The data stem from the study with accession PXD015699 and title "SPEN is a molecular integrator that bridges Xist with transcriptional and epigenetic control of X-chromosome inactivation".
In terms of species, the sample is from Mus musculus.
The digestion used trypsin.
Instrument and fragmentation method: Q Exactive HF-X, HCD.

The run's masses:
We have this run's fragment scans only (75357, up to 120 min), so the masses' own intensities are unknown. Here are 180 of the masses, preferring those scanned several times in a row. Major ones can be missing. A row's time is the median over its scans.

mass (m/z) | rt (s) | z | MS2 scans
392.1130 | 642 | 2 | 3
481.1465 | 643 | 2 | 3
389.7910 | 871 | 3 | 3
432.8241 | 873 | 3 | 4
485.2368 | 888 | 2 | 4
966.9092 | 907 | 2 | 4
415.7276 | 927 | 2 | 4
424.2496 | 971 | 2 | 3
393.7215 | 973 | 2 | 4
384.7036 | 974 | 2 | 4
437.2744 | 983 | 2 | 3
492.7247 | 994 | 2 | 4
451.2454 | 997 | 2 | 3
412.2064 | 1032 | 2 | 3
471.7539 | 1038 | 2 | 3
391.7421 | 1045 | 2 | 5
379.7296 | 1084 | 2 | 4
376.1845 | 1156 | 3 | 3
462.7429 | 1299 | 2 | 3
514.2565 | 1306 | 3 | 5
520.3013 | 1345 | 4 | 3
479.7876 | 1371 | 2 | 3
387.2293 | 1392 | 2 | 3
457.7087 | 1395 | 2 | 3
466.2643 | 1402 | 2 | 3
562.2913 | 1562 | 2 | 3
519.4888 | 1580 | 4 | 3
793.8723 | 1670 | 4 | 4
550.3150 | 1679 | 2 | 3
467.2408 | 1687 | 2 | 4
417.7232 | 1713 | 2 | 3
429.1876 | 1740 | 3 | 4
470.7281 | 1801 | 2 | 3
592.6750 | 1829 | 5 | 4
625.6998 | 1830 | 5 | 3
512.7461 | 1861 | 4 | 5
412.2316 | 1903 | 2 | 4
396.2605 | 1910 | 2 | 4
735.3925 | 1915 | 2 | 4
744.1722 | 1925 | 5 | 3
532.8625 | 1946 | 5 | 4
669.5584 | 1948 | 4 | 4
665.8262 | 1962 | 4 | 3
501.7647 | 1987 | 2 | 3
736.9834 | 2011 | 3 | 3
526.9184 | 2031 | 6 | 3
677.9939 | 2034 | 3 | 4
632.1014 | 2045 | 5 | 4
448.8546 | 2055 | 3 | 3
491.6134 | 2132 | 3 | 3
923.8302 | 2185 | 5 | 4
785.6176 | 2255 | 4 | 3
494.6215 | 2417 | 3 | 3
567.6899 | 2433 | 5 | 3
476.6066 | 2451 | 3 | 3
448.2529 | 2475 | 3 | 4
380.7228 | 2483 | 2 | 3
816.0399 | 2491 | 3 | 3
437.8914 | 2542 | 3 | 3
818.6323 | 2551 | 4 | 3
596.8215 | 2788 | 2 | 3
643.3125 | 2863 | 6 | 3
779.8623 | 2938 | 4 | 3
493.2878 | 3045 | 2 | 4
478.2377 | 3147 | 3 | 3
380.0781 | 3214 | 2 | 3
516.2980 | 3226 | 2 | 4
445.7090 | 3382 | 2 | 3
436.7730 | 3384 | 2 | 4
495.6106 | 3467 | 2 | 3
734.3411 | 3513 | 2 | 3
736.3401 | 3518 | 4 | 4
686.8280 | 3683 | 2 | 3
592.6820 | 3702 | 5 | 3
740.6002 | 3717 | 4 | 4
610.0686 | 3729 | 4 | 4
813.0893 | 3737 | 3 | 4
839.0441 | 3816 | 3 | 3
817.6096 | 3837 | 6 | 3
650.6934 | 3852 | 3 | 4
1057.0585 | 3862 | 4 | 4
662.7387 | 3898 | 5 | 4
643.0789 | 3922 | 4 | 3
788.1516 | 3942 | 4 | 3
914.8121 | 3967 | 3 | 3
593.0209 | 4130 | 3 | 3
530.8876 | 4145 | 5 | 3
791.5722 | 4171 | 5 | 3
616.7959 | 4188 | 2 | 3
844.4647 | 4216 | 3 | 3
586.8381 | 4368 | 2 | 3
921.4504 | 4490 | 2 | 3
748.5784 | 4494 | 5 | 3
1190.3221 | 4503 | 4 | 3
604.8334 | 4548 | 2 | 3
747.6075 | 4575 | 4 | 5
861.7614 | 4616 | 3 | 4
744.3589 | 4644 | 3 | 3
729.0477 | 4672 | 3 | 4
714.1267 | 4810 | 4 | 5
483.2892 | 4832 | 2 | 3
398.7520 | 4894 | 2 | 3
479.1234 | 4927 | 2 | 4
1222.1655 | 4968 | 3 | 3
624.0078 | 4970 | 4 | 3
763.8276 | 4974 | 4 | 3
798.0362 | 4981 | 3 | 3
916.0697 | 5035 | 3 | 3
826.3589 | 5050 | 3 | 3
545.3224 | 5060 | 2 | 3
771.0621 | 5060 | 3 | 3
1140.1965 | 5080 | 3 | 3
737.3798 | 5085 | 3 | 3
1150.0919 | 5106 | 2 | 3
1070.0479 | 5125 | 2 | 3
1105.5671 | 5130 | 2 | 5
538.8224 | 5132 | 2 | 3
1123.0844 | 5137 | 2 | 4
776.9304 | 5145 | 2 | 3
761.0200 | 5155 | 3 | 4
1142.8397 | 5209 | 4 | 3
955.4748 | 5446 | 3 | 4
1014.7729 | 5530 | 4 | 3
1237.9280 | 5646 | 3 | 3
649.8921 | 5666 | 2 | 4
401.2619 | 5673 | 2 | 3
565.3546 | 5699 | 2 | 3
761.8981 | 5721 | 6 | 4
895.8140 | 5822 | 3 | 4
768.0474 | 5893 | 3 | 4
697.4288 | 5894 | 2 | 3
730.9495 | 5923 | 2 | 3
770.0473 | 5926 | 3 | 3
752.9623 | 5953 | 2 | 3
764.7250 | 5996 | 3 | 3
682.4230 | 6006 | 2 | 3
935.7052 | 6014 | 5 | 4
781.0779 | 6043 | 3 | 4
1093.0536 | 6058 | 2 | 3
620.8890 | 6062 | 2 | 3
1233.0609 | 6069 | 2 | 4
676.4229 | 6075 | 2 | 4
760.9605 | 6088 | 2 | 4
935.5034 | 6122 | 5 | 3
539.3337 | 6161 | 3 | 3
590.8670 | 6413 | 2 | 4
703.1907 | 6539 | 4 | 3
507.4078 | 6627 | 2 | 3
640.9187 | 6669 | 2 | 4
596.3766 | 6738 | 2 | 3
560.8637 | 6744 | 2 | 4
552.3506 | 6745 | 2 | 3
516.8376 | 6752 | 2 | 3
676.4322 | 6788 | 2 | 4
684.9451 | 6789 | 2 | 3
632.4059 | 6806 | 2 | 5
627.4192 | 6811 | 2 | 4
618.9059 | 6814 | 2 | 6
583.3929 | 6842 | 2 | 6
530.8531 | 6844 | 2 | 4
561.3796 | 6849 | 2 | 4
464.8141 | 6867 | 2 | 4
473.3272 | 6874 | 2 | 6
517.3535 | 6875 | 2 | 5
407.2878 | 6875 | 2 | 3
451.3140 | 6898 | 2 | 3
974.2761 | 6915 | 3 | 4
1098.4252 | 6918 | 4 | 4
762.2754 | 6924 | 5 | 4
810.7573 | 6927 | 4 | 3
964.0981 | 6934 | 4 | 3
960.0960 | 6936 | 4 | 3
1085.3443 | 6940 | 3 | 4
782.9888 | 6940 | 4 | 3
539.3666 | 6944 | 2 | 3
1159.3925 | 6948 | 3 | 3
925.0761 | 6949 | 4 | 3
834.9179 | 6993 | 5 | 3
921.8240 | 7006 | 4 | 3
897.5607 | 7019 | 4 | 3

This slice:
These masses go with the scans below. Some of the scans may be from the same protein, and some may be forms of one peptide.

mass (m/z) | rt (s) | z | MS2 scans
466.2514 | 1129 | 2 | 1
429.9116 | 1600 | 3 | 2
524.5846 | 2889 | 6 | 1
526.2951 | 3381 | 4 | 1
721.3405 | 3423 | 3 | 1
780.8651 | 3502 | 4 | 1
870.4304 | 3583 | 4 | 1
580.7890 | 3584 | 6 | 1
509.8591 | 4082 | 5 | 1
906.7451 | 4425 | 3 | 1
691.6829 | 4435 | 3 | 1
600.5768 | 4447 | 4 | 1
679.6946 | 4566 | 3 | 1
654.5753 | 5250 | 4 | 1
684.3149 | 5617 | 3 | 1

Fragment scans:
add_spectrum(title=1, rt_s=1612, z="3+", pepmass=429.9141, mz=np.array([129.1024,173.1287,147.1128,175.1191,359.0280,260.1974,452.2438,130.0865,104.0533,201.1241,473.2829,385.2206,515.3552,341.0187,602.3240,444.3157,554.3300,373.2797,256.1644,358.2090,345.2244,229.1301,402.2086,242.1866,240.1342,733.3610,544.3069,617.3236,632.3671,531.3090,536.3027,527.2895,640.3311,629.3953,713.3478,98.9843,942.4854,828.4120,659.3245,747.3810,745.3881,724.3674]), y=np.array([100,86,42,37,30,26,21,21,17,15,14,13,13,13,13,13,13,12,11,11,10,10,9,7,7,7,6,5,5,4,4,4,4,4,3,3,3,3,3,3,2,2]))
Match: SIKENSNAAIIK 99%
Source protein: General transcription factor IIH subunit 1 (Gtf2h1, Q9DBA9)
Fragment annotation: 129.10 is y1-H2O | 130.09 is y1-NH3 | 147.11 is y1 | 173.13 is a2 | 201.12 is b2 | 242.19 is y2-H2O | 256.16 is int. AAI | 260.20 is y2 | 373.28 is y3 | 444.32 is y4 | 515.36 is y5 | 544.31 is y10^2 | 629.40 is y6 | 659.32 is b6 | 942.49 is y9-NH3

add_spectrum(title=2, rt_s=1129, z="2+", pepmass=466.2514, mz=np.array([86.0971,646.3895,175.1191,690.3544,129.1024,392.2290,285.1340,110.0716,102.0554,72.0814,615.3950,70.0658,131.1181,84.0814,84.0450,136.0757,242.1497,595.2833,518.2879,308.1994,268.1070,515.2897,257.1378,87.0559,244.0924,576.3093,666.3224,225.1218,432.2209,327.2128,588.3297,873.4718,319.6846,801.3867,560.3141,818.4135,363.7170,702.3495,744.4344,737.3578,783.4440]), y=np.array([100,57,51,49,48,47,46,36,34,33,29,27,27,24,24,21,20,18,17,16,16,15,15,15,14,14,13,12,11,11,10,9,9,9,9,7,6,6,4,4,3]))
Match: IQNGTSGVR 98%
Source protein: Heterogeneous nuclear ribonucleoprotein H2 (Hnrnph2, P70333)
Fragment annotation: 72.08 is imm. V | 84.05 is imm. Q-NH3 | 86.10 is imm. L/I | 87.06 is imm. N | 175.12 is y1 | 225.12 is b2-NH3 | 242.15 is b2 | 576.31 is y6 | 690.35 is y7 | 801.39 is y8-NH3 | 818.41 is y8

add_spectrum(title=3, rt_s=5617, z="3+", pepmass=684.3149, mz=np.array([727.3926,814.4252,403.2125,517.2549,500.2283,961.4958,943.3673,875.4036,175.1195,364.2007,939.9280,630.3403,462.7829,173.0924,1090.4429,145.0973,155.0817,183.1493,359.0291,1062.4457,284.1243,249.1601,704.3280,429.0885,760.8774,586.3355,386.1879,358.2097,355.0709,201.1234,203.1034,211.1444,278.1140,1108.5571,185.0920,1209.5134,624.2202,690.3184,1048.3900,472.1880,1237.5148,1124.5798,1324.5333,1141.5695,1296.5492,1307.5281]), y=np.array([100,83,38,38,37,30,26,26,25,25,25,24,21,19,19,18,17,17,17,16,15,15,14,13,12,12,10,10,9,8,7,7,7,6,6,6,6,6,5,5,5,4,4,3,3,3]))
Match: not identified

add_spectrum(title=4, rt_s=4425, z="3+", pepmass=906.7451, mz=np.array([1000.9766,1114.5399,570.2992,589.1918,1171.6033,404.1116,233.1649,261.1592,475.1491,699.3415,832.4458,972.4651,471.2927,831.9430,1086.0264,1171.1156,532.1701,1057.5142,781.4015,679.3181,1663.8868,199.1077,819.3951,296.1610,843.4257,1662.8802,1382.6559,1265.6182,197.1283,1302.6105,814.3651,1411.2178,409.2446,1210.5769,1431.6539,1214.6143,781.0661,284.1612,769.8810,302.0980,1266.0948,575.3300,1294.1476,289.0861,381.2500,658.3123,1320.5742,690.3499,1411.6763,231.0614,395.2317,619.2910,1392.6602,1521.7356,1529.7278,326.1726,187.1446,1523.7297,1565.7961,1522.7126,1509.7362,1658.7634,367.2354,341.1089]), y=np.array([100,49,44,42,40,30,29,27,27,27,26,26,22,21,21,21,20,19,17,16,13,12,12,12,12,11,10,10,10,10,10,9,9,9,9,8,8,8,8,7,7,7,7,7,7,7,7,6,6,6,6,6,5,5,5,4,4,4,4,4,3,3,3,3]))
Match: (+42.01)-M(+15.99)DDAGGLGGSGGFRPGVDSLDEPPNSR 90%
Source protein: RNA-binding protein 45 (Rbm45, Q8BHN5)
Fragment annotation: 302.10 is int. DDA | 570.30 is y5 | 699.34 is y6 | 769.88 is y14^2 | 814.37 is y7 | 972.47 is y19^2 | 1000.98 is y20^2 | 1057.51 is y21^2 | 1086.03 is y22^2 | 1114.54 is y23^2 | 1210.58 is y11-H2O | 1382.66 is y13 | 1521.74 is y14-NH3

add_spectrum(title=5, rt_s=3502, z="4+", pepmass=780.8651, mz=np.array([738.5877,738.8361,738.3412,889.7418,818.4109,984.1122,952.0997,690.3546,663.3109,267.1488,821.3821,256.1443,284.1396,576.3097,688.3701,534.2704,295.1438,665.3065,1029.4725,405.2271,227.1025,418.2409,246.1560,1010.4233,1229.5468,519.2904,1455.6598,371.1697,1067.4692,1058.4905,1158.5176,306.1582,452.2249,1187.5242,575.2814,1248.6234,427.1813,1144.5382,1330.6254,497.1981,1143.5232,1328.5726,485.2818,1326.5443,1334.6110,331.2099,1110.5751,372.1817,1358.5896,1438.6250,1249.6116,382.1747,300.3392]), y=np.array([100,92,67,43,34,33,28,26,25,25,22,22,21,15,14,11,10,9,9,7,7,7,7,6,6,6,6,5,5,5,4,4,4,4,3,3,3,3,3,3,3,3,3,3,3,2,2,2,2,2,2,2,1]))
Relative to scan 2, the neutral mass is about 2188.94 Da heavier. The peaks in common include scan 2's y6, y7 and y8.
Match: GLPWSCSAEEVM(+15.99)RFFSDCKIQNGTSGVR 90%
Source protein: Heterogeneous nuclear ribonucleoprotein H2 (Hnrnph2, P70333)
Fragment annotation: 331.21 is y3 | 371.17 is int. PWS | 382.17 is int. FFS | 418.24 is y4 | 519.29 is y5 | 576.31 is y6 | 690.35 is y7 | 738.34 is y26^4 | 738.59 is y26^4 iso1 | 738.84 is y26^4 iso2 | 818.41 is y8 | 821.38 is y15-NH3^2 | 889.74 is y24^3 | 984.11 is y26^3

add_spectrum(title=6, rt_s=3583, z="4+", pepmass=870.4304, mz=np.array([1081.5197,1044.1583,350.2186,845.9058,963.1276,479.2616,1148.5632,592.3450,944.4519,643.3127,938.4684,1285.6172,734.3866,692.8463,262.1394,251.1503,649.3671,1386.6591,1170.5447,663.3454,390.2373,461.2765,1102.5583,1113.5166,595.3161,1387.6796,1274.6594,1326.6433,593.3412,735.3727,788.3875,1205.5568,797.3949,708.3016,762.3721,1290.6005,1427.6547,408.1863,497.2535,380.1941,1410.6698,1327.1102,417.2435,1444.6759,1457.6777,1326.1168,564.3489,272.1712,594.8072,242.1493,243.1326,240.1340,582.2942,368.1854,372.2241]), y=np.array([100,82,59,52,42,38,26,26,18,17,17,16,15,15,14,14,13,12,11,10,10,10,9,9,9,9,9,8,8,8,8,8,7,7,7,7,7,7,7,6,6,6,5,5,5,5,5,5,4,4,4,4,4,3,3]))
Match: VHIEIGPDGRVTGEADVEFATHEDAVAAMAKDK 90%
Source protein: Heterogeneous nuclear ribonucleoprotein H2 (Hnrnph2, P70333)
Fragment annotation: 240.13 is b4^2 | 242.15 is int. AVA | 243.13 is int. IE | 251.15 is int. HI | 262.14 is y2 | 350.22 is b3 | 372.22 is y3-H2O | 380.19 is int. HIE | 390.24 is y3 | 461.28 is y4 | 479.26 is b4 | 564.35 is a5 | 592.35 is b5 | 643.31 is y12^2 | 649.37 is b6 | 663.35 is y6 | 734.39 is y7 | 963.13 is b28^3 | 1081.52 is y31^3 | 1148.56 is y11 | 1285.62 is y12 | 1386.66 is y13

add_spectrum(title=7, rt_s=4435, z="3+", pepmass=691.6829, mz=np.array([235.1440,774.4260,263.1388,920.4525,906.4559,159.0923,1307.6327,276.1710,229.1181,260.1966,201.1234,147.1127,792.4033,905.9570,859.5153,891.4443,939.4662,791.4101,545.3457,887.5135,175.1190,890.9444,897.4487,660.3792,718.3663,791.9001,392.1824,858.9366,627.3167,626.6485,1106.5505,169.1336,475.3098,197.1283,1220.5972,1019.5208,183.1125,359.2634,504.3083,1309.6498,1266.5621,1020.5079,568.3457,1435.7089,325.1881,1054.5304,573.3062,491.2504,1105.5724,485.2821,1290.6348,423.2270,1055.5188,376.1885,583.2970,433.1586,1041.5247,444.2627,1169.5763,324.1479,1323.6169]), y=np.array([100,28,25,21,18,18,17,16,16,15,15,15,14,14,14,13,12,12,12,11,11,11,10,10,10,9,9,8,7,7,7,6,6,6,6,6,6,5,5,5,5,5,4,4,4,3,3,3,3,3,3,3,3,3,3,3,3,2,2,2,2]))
Match: YVEVFKSNSVEMDWVLK 99%
Source protein: Heterogeneous nuclear ribonucleoprotein H2 (Hnrnph2, P70333)
Fragment annotation: 147.11 is y1 | 159.09 is imm. W | 201.12 is int. VE-CO | 229.12 is int. VE | 235.14 is a2 | 260.20 is y2 | 263.14 is b2 | 276.17 is int. FK | 359.26 is y3 | 376.19 is int. EVF | 392.18 is b3 | 491.25 is b4 | 545.35 is y4 | 660.38 is y5 | 718.37 is y12^2 | 791.41 is y6 | 791.90 is y13^2 | 792.40 is y13^2 iso1 | 897.45 is y15-NH3^2 | 905.96 is y15^2 | 906.46 is y15^2 iso1 | 920.45 is y7 | 1019.52 is y8 | 1054.53 is b9 | 1106.55 is y9 | 1220.60 is y10 | 1307.63 is y11 | 1435.71 is y12

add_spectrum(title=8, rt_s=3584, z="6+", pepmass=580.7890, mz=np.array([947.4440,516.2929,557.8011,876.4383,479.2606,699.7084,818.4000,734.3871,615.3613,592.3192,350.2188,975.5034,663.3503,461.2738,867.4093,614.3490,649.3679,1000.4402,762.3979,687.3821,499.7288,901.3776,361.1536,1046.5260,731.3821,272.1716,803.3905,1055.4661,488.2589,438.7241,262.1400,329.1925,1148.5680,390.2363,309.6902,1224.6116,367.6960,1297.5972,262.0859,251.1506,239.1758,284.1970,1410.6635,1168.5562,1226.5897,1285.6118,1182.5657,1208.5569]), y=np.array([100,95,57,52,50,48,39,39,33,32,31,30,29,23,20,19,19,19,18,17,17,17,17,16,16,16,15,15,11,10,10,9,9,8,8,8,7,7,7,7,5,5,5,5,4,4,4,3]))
Match: VHIEIGPDGRVTGEADVEFATHEDAVAAMAKDK at M+1 90%
Source protein: Heterogeneous nuclear ribonucleoprotein H2 (Hnrnph2, P70333)
Fragment annotation: 262.14 is y2 | 350.22 is b3 | 367.70 is y7^2 | 390.24 is y3 | 461.27 is y4 | 479.26 is b4 | 592.32 is y5 | 649.37 is b6 | 663.35 is y6 | 734.39 is y7 | 867.41 is y16^2 | 1148.57 is y11 | 1285.61 is y12

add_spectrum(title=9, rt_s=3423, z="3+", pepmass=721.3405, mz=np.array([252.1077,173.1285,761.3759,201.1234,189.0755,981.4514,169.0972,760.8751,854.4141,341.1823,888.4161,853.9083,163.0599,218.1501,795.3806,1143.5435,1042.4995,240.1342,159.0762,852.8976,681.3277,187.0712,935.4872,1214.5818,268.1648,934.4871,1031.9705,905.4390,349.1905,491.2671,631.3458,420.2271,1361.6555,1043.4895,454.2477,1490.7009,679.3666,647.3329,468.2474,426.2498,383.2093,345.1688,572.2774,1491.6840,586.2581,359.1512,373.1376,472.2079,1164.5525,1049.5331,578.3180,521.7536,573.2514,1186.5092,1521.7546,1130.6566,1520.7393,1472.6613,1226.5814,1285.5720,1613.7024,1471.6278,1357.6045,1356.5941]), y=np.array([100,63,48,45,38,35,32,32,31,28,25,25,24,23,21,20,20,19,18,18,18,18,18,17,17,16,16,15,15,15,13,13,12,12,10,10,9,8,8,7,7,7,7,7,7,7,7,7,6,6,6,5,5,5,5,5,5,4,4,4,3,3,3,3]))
Match: VTGEADVEFATHEDAVAAMAK 99%
Source protein: Heterogeneous nuclear ribonucleoprotein H2 (Hnrnph2, P70333)
Fragment annotation: 159.08 is int. TG | 173.13 is a2 | 187.07 is int. GE | 201.12 is b2 | 218.15 is y2 | 240.13 is b3-H2O | 349.19 is y3 | 373.14 is int. GEAD | 420.23 is y4 | 491.27 is y5 | 521.75 is y10^2 | 572.28 is y11^2 | 573.25 is b6 | 681.33 is y13^2 | 795.38 is y15^2 | 852.90 is y16^2 | 888.42 is y17^2 | 905.44 is y9 | 981.45 is y19^2 | 1031.97 is y20^2 | 1042.50 is y10 | 1143.54 is y11 | 1214.58 is y12 | 1361.66 is y13 | 1490.70 is y14
Likely interfering peptide: APVWWPMKDNPGTTTASTAK (3+, m/z 720.36): 169.10 is b2 | 268.16 is b3 | 454.25 is b4 | 578.32 is y6 | 679.37 is y7 | 934.49 is y10

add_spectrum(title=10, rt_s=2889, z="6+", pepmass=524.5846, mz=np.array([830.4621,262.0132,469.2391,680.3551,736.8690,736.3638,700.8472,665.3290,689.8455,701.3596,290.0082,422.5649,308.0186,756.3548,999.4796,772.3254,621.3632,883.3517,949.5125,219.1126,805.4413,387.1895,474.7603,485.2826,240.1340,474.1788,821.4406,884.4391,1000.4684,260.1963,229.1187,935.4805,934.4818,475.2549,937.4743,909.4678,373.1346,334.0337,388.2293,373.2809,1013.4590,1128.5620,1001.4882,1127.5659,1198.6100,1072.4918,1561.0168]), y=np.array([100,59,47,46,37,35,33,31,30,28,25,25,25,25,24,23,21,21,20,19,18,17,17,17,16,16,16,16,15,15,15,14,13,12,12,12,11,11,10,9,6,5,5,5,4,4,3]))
Match: VTGEADVEFATHEDAVAAMAKDKANMQHR 90%
Source protein: Heterogeneous nuclear ribonucleoprotein H2 (Hnrnph2, P70333)
Fragment annotation: 240.13 is b3-H2O | 373.13 is int. GEAD | 387.19 is b4 | 665.33 is y11^2 | 700.85 is y12^2 | 736.36 is y13^2 | 736.87 is y13^2 iso1 | 756.35 is y6 | 884.44 is y7 | 999.48 is y8 | 1072.49 is b21^2 | 1127.57 is y9 | 1128.56 is y9 iso1 | 1198.61 is y10

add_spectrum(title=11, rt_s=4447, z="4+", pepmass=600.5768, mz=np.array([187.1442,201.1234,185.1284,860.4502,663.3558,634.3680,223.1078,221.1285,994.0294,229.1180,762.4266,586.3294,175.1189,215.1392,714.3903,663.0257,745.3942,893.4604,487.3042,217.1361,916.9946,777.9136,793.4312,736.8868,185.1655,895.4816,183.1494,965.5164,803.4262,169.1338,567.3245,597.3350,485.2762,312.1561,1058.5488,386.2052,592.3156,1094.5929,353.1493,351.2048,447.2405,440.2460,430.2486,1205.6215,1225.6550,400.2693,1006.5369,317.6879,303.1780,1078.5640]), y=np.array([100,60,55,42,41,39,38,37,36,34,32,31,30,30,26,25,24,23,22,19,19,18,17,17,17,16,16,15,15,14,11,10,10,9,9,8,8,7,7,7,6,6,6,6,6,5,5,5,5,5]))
Match: ALVEGPLNNLRESLMQFSKPR 99%
Source protein: Regulator of nonsense transcripts 1 (Upf1, Q9EPU0)
Fragment annotation: 175.12 is y1 | 185.13 is b2 | 201.12 is int. SL | 229.12 is int. VE | 317.69 is y5^2 | 400.27 is y3 | 447.24 is y7^2 | 487.30 is y4 | 567.32 is b6 | 634.37 is y5 | 663.03 is y17^3 | 663.36 is y17^3 iso1 | 745.39 is y6-NH3 | 762.43 is y6 | 803.43 is y13^2 | 860.45 is y14^2 | 893.46 is y7 | 916.99 is y15^2 | 965.52 is y16^2 | 994.03 is y17^2 | 1006.54 is y8 | 1058.55 is y18^2 | 1205.62 is y10-NH3

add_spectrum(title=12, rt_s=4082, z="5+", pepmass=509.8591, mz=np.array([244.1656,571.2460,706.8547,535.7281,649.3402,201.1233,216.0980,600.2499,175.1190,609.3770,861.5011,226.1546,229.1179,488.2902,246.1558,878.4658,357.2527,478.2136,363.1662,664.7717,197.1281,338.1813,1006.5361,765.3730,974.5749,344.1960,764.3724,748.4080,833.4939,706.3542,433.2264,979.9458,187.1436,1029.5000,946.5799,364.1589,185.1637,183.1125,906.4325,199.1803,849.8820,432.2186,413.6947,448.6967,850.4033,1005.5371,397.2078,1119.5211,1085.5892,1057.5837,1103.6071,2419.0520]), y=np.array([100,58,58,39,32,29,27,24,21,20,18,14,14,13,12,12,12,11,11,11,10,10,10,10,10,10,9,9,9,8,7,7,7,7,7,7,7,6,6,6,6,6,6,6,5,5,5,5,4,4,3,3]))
Match: SSGSHRDVEDEELTRIFVMIPK 99%
Source protein: RNA-binding protein 45 (Rbm45, Q8BHN5)
Fragment annotation: 226.15 is y2-H2O | 244.17 is y2 | 357.25 is y3 | 364.16 is b7^2 | 413.69 is b8^2 | 478.21 is b9^2 | 488.29 is y4 | 535.73 is b10^2 | 600.25 is b11^2 | 609.38 is y10^2 | 664.77 is b12^2 | 849.88 is b15^2 | 906.43 is b16^2 | 1029.50 is b18^2

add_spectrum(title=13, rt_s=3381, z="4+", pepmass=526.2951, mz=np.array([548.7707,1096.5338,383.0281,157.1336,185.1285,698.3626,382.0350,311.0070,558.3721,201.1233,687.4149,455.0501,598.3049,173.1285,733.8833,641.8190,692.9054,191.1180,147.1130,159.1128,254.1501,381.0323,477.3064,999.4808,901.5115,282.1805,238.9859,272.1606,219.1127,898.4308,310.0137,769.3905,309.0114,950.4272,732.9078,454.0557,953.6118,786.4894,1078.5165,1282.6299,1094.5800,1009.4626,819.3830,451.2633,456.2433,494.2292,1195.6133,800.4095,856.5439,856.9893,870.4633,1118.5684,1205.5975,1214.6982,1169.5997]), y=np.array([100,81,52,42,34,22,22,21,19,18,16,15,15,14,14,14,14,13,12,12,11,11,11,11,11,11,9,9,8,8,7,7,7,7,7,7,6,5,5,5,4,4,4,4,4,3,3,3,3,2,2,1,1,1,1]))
Match: FAANINKESIIDVEGVVRK 90%
Source protein: Aspartate--tRNA ligase, cytoplasmic (Dars1, Q922B2)
Fragment annotation: 147.11 is y1 | 191.12 is a2 | 219.11 is b2 | 451.26 is y8^2 | 558.37 is y5 | 687.41 is y6 | 786.49 is y7 | 901.51 is y8
Likely interfering peptide: LALSVPTEKFESMK (3+, m/z 527.29): 185.13 is b2 | 494.23 is y4 | 769.39 is y6 | 898.43 is y7 | 999.48 is y8 | 1096.53 is y9 | 1282.63 is y11

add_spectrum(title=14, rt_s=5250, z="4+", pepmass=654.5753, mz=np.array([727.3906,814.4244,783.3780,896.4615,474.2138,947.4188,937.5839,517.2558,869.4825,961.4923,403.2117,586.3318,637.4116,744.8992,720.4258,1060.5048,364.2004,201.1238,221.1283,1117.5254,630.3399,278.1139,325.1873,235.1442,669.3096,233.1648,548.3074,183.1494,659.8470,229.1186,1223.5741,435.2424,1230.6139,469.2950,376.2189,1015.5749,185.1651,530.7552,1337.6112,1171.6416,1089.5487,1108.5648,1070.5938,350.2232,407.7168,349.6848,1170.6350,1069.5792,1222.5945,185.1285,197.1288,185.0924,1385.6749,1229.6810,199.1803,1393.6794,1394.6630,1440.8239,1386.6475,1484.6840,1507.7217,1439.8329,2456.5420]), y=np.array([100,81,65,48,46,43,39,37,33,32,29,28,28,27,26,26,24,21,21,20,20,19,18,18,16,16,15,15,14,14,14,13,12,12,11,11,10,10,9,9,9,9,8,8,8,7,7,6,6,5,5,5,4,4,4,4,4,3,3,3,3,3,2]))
Match: GLPYRATENDIYNFFSPLNPMR 99%
Source protein: Heterogeneous nuclear ribonucleoprotein H2 (Hnrnph2, P70333)
Fragment annotation: 325.19 is int. PLN | 364.20 is y6^2 | 403.21 is y3 | 407.72 is y7^2 | 517.26 is y4 | 630.34 is y5 | 727.39 is y6 | 783.38 is y19^3 | 814.42 is y7 | 961.49 is y8 | 1108.56 is y9 | 1117.53 is b10 | 1222.59 is y10 | 1230.61 is b11 | 1385.67 is y11 | 1393.68 is b12 | 1507.72 is b13
Likely interfering peptide: VIHDNFGIVEGLM(+15.99)TTVHAITATQK (4+, m/z 653.59): 376.22 is y3 | 548.31 is y5 | 869.48 is y8 | 896.46 is b8

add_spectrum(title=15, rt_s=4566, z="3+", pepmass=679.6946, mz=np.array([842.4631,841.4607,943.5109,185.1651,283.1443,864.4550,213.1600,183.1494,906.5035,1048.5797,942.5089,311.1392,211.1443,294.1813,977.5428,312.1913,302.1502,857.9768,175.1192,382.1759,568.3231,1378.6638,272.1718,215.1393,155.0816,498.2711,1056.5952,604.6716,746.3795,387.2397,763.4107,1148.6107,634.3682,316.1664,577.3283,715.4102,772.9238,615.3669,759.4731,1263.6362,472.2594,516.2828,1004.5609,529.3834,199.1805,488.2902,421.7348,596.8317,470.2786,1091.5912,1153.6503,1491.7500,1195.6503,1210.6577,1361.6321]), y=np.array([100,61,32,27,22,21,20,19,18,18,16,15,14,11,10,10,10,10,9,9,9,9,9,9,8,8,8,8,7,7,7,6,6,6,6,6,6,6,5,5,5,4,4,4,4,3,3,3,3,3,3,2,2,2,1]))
Match: IVVSFLDDGSNMTELIRK 90%
Source protein: RNA-binding protein 45 (Rbm45, Q8BHN5)
Fragment annotation: 185.17 is a2 | 213.16 is b2 | 529.38 is y4 | 746.38 is y13^2 | 759.47 is y6 | 1004.56 is y8 | 1091.59 is y9 | 1148.61 is y10 | 1263.64 is y11 | 1361.63 is b13-H2O | 1378.66 is y12 | 1491.75 is y13

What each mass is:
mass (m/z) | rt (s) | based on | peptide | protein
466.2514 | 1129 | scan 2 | IQNGTSGVR | Hnrnph2
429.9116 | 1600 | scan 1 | SIKENSNAAIIK | Gtf2h1
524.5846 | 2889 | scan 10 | VTGEADVEFATHEDAVAAMAKDKANMQHR | Hnrnph2
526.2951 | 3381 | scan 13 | FAANINKESIIDVEGVVRK | Dars1
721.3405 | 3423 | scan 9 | VTGEADVEFATHEDAVAAMAK | Hnrnph2
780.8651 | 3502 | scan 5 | GLPWSCSAEEVM(+15.99)RFFSDCKIQNGTSGVR | Hnrnph2
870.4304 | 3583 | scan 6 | VHIEIGPDGRVTGEADVEFATHEDAVAAMAKDK | Hnrnph2
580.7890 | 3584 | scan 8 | VHIEIGPDGRVTGEADVEFATHEDAVAAMAKDK at M+1 | Hnrnph2
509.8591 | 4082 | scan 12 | SSGSHRDVEDEELTRIFVMIPK | Rbm45
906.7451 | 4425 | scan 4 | (+42.01)-M(+15.99)DDAGGLGGSGGFRPGVDSLDEPPNSR | Rbm45
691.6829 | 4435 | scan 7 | YVEVFKSNSVEMDWVLK | Hnrnph2
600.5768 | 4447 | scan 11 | ALVEGPLNNLRESLMQFSKPR | Upf1
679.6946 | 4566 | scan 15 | IVVSFLDDGSNMTELIRK | Rbm45
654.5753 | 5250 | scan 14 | GLPYRATENDIYNFFSPLNPMR | Hnrnph2
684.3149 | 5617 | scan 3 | unassigned | -

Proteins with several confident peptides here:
- Scans 2, 5, 6, 7, 8, 9, 10 and 14: 7 peptides of Heterogeneous nuclear ribonucleoprotein H2 (Hnrnph2, P70333). These scans cover residues 17-44, 82-98 and 295-355 of its 449 residues.
- Scans 4, 12 and 15: 3 peptides of RNA-binding protein 45 (Rbm45, Q8BHN5). These scans cover residues 1-27, 108-129 and 317-334 of its 476 residues.